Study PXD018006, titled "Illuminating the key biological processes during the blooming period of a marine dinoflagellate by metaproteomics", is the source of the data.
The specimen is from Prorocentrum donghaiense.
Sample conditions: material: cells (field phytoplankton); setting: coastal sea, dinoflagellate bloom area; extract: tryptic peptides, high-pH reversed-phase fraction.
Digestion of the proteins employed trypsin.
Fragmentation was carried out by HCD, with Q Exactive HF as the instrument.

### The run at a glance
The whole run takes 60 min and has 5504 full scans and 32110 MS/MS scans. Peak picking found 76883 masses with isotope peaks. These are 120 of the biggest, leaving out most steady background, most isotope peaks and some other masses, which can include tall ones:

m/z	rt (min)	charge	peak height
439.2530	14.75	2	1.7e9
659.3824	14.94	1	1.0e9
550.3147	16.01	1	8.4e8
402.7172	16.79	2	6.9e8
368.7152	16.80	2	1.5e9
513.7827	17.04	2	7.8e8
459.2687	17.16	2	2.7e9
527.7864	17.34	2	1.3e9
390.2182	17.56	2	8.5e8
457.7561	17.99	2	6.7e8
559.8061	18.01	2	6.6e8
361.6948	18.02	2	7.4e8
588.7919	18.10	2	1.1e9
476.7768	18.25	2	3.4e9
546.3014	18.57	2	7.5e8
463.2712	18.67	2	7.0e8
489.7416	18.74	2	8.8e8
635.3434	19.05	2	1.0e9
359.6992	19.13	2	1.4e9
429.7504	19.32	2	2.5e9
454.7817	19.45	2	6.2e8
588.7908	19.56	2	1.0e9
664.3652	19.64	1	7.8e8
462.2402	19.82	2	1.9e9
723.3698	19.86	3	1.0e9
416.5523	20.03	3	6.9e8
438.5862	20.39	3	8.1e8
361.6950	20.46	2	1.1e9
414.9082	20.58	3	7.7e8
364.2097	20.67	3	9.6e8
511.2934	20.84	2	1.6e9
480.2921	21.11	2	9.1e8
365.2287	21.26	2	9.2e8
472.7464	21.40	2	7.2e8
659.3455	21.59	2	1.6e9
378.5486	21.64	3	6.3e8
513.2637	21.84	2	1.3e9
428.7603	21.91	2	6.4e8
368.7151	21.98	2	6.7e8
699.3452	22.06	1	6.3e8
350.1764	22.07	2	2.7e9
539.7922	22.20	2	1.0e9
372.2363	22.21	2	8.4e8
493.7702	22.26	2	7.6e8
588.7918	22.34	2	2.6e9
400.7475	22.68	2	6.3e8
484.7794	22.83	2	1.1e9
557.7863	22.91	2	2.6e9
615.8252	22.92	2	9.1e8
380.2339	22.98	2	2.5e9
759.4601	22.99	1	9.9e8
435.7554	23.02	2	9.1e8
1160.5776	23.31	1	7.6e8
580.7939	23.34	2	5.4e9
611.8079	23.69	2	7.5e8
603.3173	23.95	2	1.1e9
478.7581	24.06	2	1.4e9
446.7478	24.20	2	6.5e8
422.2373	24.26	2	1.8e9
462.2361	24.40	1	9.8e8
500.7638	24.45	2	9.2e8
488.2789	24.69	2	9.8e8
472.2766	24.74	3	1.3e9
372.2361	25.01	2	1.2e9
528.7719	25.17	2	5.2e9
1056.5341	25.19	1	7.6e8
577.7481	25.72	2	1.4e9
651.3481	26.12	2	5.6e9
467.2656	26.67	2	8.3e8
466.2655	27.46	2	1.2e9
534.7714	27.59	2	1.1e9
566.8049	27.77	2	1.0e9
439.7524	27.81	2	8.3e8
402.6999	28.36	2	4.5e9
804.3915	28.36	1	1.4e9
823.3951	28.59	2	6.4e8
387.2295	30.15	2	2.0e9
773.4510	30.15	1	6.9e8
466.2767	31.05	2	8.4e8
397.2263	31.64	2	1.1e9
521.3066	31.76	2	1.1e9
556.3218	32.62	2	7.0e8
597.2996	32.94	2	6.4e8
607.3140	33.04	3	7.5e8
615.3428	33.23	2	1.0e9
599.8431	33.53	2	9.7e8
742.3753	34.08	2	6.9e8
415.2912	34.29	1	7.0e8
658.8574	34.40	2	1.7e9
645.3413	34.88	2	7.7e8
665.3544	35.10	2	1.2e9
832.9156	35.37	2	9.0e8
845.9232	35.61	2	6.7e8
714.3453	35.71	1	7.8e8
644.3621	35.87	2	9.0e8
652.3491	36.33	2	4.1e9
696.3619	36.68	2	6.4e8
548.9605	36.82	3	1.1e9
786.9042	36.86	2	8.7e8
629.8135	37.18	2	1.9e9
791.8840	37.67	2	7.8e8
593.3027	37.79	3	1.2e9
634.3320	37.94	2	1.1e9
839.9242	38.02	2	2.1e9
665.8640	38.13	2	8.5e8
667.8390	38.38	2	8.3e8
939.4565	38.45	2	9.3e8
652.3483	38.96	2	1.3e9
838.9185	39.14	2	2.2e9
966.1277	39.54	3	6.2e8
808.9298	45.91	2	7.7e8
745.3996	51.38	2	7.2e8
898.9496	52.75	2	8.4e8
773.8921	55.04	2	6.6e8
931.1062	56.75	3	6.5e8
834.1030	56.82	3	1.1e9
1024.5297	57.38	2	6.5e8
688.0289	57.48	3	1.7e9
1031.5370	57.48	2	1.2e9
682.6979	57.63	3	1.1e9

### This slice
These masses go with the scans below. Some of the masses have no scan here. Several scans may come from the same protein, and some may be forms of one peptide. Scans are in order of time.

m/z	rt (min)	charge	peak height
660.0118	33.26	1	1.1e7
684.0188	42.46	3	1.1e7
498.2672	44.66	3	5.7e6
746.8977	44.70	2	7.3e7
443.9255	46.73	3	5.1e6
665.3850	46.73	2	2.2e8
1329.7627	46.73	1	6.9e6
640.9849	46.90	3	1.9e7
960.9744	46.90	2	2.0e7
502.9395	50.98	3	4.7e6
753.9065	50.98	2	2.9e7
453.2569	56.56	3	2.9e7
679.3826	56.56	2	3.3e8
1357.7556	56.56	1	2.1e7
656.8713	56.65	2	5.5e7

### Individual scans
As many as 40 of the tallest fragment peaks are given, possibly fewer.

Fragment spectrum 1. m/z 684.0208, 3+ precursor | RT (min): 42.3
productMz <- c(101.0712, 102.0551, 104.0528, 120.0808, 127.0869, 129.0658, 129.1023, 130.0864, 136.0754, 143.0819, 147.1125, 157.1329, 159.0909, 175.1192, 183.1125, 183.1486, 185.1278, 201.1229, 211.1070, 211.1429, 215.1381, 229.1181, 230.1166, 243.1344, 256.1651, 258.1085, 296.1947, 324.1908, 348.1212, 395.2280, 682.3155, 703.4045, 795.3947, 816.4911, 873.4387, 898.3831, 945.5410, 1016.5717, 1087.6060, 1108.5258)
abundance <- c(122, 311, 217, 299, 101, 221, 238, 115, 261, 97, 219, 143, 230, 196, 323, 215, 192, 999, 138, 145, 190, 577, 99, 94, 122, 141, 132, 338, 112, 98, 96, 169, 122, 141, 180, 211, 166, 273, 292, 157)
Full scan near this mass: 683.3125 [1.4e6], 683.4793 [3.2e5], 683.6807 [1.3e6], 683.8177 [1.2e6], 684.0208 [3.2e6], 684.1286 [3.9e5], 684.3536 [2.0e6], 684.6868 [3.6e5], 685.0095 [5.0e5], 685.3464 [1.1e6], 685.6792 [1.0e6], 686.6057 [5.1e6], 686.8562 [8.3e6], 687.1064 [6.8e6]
Ion assignments: 147.1125: y1, 703.4045: y6, 816.4911: y7, 945.5410: y8, 1016.5717: y9, 1087.6060: y10, 229.1181: b2, 129.1023: y1-H2O, 130.0864: y1-NH3, 211.1070: b2-H2O, 324.1908: b3-H2O, 395.2280: b4-H2O, 102.0551: a1, 201.1229: a2, 143.0819: internal AA, 157.1329: internal IA-CO, 185.1278: internal IA, 215.1381: internal EL-CO, 243.1344: internal EL, 256.1651: internal IAA, 348.1212: internal MDT, 101.0712: immonium Q, 104.0528: immonium M
Assignment: EVIAAMDTMAAELATQQKK via the M+1 peak 90%
From: NADP-dependent oxidoreductase domain-containing protein (PCOR1329_LOCUS298, A0ABN9P765, Prorocentrum cordatum)

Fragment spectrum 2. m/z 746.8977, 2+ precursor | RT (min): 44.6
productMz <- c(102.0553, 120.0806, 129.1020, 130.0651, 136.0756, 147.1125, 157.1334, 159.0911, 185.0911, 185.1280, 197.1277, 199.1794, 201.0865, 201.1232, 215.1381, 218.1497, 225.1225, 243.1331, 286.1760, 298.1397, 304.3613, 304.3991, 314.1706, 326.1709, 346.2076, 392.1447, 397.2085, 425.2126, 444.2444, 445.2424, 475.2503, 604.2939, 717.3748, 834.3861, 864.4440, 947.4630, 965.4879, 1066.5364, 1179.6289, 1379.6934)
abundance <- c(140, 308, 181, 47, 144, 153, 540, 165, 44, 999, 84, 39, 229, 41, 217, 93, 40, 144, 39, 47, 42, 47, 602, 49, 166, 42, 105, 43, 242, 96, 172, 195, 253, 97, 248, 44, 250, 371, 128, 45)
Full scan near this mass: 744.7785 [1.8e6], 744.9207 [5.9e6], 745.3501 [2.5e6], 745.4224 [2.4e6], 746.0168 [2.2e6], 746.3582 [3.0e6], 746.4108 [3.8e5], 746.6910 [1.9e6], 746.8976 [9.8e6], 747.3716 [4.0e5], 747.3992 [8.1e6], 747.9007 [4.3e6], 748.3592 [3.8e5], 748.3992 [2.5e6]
Ion assignments: 147.1125: y1, 218.1497: y2, 346.2076: y4, 475.2503: y5, 604.2939: y6, 717.3748: y7, 864.4440: y8, 965.4879: y9, 1066.5364: y10, 1179.6289: y11, 1379.6934: y13, 185.1280: b2, 314.1706: b3, 129.1020: y1-H2O, 201.1232: y2-NH3, 157.1334: a2, 286.1760: a3, 197.1277: internal LT-H2O, 201.0865: internal AE, 215.1381: internal LT, 225.1225: internal EL-H2O, 243.1331: internal EL, 102.0553: immonium E, 120.0806: immonium F
Assignment: IAELTTFLEEGAAK 99%
From: NADP-dependent oxidoreductase domain-containing protein (PCOR1329_LOCUS298, A0ABN9P765, Prorocentrum cordatum)

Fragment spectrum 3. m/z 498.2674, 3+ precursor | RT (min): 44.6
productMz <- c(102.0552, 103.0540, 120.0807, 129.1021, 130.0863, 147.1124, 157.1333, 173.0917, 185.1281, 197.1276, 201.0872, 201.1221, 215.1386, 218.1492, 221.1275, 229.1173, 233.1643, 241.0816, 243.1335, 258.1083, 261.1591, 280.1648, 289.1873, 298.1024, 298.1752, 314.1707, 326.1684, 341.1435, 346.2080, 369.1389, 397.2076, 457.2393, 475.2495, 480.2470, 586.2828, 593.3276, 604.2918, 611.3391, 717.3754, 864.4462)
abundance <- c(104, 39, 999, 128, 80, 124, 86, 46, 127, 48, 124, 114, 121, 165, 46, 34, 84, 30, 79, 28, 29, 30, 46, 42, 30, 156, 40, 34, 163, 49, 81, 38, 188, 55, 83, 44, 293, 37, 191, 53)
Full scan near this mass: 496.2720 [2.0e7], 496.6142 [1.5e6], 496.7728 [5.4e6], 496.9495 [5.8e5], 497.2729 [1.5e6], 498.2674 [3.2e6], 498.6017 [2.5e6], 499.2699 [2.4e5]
Same neutral mass as scan 2, in a different charge state and at about the same time. Recurring here: that scan's b3, y1, y2, y4, y5, y6, y7 and y8.
Ion assignments: 147.1124: y1, 218.1492: y2, 289.1873: y3, 346.2080: y4, 475.2495: y5, 604.2918: y6, 717.3754: y7, 864.4462: y8, 185.1281: b2, 314.1707: b3, 129.1021: y1-H2O, 130.0863: y1-NH3, 201.1221: y2-NH3, 457.2393: y5-H2O, 586.2828: y6-H2O, 611.3391: b6-H2O, 157.1333: a2, 173.0917: internal AE-CO, 197.1276: internal LT-H2O, 201.0872: internal AE, 215.1386: internal LT, 233.1643: internal FL-CO, 243.1335: internal EL, 258.1083: internal EGA, 261.1591: internal FL, 102.0552: immonium E, 120.0807: immonium F
Assignment: IAELTTFLEEGAAK 99%
From: NADP-dependent oxidoreductase domain-containing protein (PCOR1329_LOCUS298, A0ABN9P765, Prorocentrum cordatum)

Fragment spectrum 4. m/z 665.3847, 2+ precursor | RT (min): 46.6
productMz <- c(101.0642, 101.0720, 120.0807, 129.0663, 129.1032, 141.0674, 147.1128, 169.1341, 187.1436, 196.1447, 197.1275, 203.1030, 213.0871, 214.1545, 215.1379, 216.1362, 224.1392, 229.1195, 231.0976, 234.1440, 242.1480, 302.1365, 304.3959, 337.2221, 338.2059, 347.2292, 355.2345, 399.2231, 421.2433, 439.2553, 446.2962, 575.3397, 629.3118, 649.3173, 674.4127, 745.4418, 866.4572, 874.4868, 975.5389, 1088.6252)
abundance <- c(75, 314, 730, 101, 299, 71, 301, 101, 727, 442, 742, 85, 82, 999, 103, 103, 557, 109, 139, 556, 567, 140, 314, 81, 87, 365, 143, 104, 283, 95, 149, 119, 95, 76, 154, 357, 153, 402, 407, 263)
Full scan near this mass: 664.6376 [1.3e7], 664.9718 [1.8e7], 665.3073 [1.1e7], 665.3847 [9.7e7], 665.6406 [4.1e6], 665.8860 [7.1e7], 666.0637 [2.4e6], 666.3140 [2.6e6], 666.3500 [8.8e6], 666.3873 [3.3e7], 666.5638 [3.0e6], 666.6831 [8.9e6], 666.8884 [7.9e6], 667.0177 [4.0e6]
Ion assignments: 147.1128: y1, 234.1440: y2, 347.2292: y3, 446.2962: y4, 575.3397: y5, 674.4127: y6, 745.4418: y7, 874.4868: y8, 975.5389: y9, 1088.6252: y10, 242.1480: b2, 355.2345: b3, 129.1032: y1-H2O, 216.1362: y2-H2O, 224.1392: b2-H2O, 337.2221: b3-H2O, 338.2059: b3-NH3, 439.2553: b4-NH3, 866.4572: b8-H2O, 101.0720: a1, 214.1545: a2, 187.1436: internal LT-CO, 197.1275: internal LT-H2O, 203.1030: internal TE-CO, 213.0871: internal TE-H2O, 215.1379: internal LT, 229.1195: internal VE, 231.0976: internal TE, 302.1365: internal TEA, 399.2231: internal AVEV
Assignment: QLLTEAVEVLSK 99%
From: NADP-dependent oxidoreductase domain-containing protein (PCOR1329_LOCUS298, A0ABN9P765, Prorocentrum cordatum)

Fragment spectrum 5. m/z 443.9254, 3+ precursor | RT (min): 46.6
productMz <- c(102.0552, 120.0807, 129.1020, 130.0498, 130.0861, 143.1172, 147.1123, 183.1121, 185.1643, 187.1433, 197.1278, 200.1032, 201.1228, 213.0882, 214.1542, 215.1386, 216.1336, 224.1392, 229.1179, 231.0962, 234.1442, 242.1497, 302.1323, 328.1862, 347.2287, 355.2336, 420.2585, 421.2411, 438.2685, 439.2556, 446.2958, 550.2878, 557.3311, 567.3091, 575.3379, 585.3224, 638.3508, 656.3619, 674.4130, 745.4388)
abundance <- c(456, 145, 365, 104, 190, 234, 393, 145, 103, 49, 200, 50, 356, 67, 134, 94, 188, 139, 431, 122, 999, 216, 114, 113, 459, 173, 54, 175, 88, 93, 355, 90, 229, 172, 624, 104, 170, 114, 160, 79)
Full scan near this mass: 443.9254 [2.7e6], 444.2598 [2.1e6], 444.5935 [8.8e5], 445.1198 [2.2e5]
Same neutral mass as scan 4, in a different charge state and at about the same time. Recurring here: scan 4's b3, y1, y2, y3, y4, y5, y6 and y7.
Ion assignments: 147.1123: y1, 234.1442: y2, 347.2287: y3, 446.2958: y4, 575.3379: y5, 674.4130: y6, 745.4388: y7, 242.1497: b2, 355.2336: b3, 585.3224: b5, 656.3619: b6, 129.1020: y1-H2O, 130.0861: y1-NH3, 216.1336: y2-H2O, 215.1386: y4-NH3++, 557.3311: y5-H2O, 224.1392: b2-H2O, 438.2685: b4-H2O, 439.2556: b4-NH3, 567.3091: b5-H2O, 638.3508: b6-H2O, 214.1542: a2, 183.1121: internal LS-H2O, 201.1228: internal LS, 213.0882: internal TE-H2O, 229.1179: internal VE, 231.0962: internal TE, 302.1323: internal TEA, 328.1862: internal VEV, 102.0552: immonium E
Assignment: QLLTEAVEVLSK 99%
From: NADP-dependent oxidoreductase domain-containing protein (PCOR1329_LOCUS298, A0ABN9P765, Prorocentrum cordatum)

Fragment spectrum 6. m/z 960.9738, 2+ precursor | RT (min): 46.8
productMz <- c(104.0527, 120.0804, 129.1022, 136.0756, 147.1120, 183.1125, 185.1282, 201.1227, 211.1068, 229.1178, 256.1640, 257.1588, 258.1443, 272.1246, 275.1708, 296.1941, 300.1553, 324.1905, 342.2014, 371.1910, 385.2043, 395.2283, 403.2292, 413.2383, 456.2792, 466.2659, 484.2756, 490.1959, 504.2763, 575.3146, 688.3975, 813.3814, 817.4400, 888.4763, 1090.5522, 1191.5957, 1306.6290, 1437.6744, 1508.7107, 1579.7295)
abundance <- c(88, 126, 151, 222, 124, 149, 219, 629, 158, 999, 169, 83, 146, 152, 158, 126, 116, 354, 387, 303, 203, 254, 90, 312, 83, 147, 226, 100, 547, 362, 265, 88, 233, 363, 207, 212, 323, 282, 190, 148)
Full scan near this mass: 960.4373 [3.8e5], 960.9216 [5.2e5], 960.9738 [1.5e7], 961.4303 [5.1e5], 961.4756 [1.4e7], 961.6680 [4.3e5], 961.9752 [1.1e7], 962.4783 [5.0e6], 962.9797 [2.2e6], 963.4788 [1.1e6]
Ion assignments: 147.1120: y1, 275.1708: y2, 403.2292: y3, 504.2763: y4, 575.3146: y5, 688.3975: y6, 817.4400: y7, 888.4763: y8, 1090.5522: y10, 1191.5957: y11, 1306.6290: y12, 1437.6744: y13, 1508.7107: y14, 1579.7295: y15, 229.1178: b2, 342.2014: b3, 413.2383: b4, 484.2756: b5, 129.1022: y1-H2O, 257.1588: y2-H2O, 258.1443: y2-NH3, 211.1068: b2-H2O, 324.1905: b3-H2O, 395.2283: b4-H2O, 466.2659: b5-H2O, 813.3814: b8-H2O, 201.1227: a2, 456.2792: a5, 185.1282: internal IA, 256.1640: internal IAA, 272.1246: internal AAE, 385.2043: internal AAEL, 104.0527: immonium M
Assignment: EVIAAMDTMAAELATQQK 99%
From: NADP-dependent oxidoreductase domain-containing protein (PCOR1329_LOCUS298, A0ABN9P765, Prorocentrum cordatum)

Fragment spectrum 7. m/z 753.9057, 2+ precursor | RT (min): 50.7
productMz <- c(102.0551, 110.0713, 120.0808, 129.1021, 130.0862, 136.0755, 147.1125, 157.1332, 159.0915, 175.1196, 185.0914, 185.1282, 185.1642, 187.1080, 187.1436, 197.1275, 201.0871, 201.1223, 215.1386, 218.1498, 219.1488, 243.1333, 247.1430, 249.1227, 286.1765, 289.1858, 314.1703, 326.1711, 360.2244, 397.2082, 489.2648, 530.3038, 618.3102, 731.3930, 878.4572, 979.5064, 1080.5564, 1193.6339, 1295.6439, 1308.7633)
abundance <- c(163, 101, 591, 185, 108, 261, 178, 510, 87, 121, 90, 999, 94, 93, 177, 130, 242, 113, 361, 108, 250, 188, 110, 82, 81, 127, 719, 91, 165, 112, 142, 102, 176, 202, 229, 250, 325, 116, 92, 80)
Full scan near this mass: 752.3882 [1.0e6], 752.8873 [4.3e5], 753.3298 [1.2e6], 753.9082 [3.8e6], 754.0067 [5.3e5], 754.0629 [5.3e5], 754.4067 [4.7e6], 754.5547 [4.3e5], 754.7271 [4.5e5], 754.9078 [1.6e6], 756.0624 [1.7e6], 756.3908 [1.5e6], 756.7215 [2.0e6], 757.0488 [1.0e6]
Ion assignments: 147.1125: y1, 218.1498: y2, 289.1858: y3, 489.2648: y5, 618.3102: y6, 731.3930: y7, 878.4572: y8, 979.5064: y9, 1080.5564: y10, 1193.6339: y11, 185.1282: b2, 314.1703: b3, 129.1021: y1-H2O, 130.0862: y1-NH3, 201.1223: y2-NH3, 157.1332: a2, 286.1765: a3, 187.1436: internal LT-CO, 197.1275: internal LT-H2O, 201.0871: internal AE, 215.1386: internal LT, 243.1333: internal EL, 249.1227: internal TF, 102.0551: immonium E, 120.0808: immonium F
Assignment: IAELTTFLEE[Methyl]GAAK 45%
From: NADP-dependent oxidoreductase domain-containing protein (PCOR1329_LOCUS298, A0ABN9P765, Prorocentrum cordatum), if the peptide is right

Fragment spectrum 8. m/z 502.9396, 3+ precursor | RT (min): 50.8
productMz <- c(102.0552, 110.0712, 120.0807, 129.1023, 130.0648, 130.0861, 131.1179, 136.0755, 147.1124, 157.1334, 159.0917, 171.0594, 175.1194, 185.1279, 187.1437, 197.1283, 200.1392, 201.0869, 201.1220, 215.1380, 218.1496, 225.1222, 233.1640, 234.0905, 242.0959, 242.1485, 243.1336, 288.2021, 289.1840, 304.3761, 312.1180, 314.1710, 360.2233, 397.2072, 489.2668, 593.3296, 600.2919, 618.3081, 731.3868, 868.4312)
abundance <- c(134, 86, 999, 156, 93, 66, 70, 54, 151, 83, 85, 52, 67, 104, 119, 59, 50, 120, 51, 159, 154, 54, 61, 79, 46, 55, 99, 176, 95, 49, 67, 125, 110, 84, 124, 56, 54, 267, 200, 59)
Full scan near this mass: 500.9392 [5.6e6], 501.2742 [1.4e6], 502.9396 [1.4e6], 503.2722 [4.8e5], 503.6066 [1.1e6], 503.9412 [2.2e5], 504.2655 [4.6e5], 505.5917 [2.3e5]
Relative to scan 2, this peptide measures about 14.02 Da heavier. Recurring here: that scan's b2, b3, y1 and y2. Shifted by that mass: scan 2's y5 to 489.2668, y6 to 618.3081, y7 to 731.3868.
Ion assignments: 147.1124: y1, 218.1496: y2, 289.1840: y3, 489.2668: y5, 618.3081: y6, 731.3868: y7, 185.1279: b2, 314.1710: b3, 129.1023: y1-H2O, 130.0861: y1-NH3, 200.1392: y2-H2O, 201.1220: y2-NH3, 600.2919: y6-H2O, 157.1334: a2, 187.1437: internal LT-CO, 197.1283: internal LT-H2O, 201.0869: internal AE, 215.1380: internal LT, 225.1222: internal EL-H2O, 243.1336: internal EL, 102.0552: immonium E, 120.0807: immonium F
Assignment: IAELTTFLEE[Methyl]GAAK 55%
From: NADP-dependent oxidoreductase domain-containing protein (PCOR1329_LOCUS298, A0ABN9P765, Prorocentrum cordatum), if the peptide is right

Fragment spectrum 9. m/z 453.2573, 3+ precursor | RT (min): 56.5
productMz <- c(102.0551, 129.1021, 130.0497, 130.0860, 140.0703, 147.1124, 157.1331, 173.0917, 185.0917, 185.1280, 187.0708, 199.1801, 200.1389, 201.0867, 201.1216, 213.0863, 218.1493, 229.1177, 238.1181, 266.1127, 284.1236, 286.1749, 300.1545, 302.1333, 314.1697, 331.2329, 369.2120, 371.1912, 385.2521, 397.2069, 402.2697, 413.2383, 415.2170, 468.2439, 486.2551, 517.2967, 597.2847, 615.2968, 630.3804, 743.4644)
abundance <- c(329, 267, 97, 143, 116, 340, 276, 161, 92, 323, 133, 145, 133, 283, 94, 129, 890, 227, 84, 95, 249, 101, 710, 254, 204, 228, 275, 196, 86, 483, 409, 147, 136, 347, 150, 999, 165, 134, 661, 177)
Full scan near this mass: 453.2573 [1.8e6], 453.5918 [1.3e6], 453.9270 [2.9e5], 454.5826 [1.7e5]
Ion assignments: 147.1124: y1, 218.1493: y2, 331.2329: y3, 402.2697: y4, 517.2967: y5, 630.3804: y6, 743.4644: y7, 302.1333: b3, 415.2170: b4, 486.2551: b5, 615.2968: b6, 129.1021: y1-H2O, 130.0860: y1-NH3, 200.1389: y2-H2O, 201.1216: y2-NH3, 213.0863: b2-H2O, 284.1236: b3-H2O, 397.2069: b4-H2O, 468.2439: b5-H2O, 597.2847: b6-H2O, 102.0551: a1, 157.1331: internal AL-CO, 173.0917: internal TA, 185.1280: internal AL, 187.0708: internal DA, 201.0867: internal AE, 229.1177: internal LD, 286.1749: internal TAL, 300.1545: internal LDA, 314.1697: internal LAE, 371.1912: internal DAIA, 413.2383: internal LLDA
Assignment: ETALAELLDAIAK 99%
From: a variant or close relative of NADP-dependent oxidoreductase domain-containing protein (PCOR1329_LOCUS298, A0ABN9P765, Prorocentrum cordatum)

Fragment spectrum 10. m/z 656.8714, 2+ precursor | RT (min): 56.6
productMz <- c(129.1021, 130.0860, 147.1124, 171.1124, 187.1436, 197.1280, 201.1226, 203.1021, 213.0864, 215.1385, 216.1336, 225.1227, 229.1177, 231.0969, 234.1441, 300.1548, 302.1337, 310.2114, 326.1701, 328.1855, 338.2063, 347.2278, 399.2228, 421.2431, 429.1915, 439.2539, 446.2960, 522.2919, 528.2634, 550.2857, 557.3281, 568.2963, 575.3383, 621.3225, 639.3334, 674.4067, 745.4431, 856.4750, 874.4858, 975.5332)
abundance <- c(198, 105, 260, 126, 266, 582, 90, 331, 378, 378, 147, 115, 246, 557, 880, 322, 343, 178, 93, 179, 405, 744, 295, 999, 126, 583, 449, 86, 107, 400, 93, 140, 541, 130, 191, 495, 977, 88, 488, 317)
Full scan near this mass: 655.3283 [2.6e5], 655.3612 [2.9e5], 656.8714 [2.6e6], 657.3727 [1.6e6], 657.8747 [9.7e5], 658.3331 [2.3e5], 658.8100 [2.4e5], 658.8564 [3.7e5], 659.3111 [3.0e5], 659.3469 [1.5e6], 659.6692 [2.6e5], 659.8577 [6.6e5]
Compared with scan 5, the neutral mass is about 17.03 Da lighter. Recurring here: scan 5's y1, y2, y3, y4, y5, y6 and y7. Moved by the same mass: scan 5's b2 to 225.1227, b3 to 338.2063, b5 to 568.2963, b6 to 639.3334.
Ion assignments: 147.1124: y1, 234.1441: y2, 347.2278: y3, 446.2960: y4, 575.3383: y5, 674.4067: y6, 745.4431: y7, 874.4858: y8, 975.5332: y9, 225.1227: b2, 338.2063: b3, 439.2539: b4, 568.2963: b5, 639.3334: b6, 129.1021: y1-H2O, 130.0860: y1-NH3, 216.1336: y2-H2O, 557.3281: y5-H2O, 856.4750: y8-H2O, 421.2431: b4-H2O, 550.2857: b5-H2O, 621.3225: b6-H2O, 197.1280: a2, 310.2114: a3, 171.1124: internal AV, 187.1436: internal LT-CO, 201.1226: internal LS, 203.1021: internal TE-CO, 213.0864: internal TE-H2O, 215.1385: internal LT, 229.1177: internal VE, 231.0969: internal TE, 300.1548: internal EAV, 302.1337: internal TEA, 328.1855: internal VEV, 399.2228: internal AVEV
Assignment: [Gln->pyro-Glu]-QLLTEAVEVLSK 99%
From: NADP-dependent oxidoreductase domain-containing protein (PCOR1329_LOCUS298, A0ABN9P765, Prorocentrum cordatum)

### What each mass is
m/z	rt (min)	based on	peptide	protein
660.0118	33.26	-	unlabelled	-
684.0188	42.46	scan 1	EVIAAMDTMAAELATQQKK via the M+1 peak	NADP-dependent oxidoreductase domain-containing protein (A0ABN9P765)
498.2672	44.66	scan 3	IAELTTFLEEGAAK	NADP-dependent oxidoreductase domain-containing protein (A0ABN9P765)
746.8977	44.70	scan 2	IAELTTFLEEGAAK	NADP-dependent oxidoreductase domain-containing protein (A0ABN9P765)
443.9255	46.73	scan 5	QLLTEAVEVLSK	NADP-dependent oxidoreductase domain-containing protein (A0ABN9P765)
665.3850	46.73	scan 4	QLLTEAVEVLSK	NADP-dependent oxidoreductase domain-containing protein (A0ABN9P765)
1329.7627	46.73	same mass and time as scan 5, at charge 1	QLLTEAVEVLSK	NADP-dependent oxidoreductase domain-containing protein (A0ABN9P765)
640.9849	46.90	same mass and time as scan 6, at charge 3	EVIAAMDTMAAELATQQK	NADP-dependent oxidoreductase domain-containing protein (A0ABN9P765)
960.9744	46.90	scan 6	EVIAAMDTMAAELATQQK	NADP-dependent oxidoreductase domain-containing protein (A0ABN9P765)
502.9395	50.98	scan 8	IAELTTFLEE[Methyl]GAAK (uncertain)	NADP-dependent oxidoreductase domain-containing protein (A0ABN9P765), if the peptide is right
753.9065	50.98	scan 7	IAELTTFLEE[Methyl]GAAK (only a guess)	NADP-dependent oxidoreductase domain-containing protein (A0ABN9P765), if the peptide is right
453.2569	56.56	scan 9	ETALAELLDAIAK	a variant or close relative of NADP-dependent oxidoreductase domain-containing protein (A0ABN9P765)
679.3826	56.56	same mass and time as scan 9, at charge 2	ETALAELLDAIAK	a variant or close relative of NADP-dependent oxidoreductase domain-containing protein (A0ABN9P765)
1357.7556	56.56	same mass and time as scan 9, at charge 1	ETALAELLDAIAK	a variant or close relative of NADP-dependent oxidoreductase domain-containing protein (A0ABN9P765)
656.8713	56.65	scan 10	[Gln->pyro-Glu]-QLLTEAVEVLSK	NADP-dependent oxidoreductase domain-containing protein (A0ABN9P765)

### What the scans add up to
- Scans 1, 2, 3, 4, 5, 6, 9 and 10: 5 peptides of NADP-dependent oxidoreductase domain-containing protein (PCOR1329_LOCUS298, A0ABN9P765, Prorocentrum cordatum) or of its close relatives. Scans 7 and 8 may belong here too.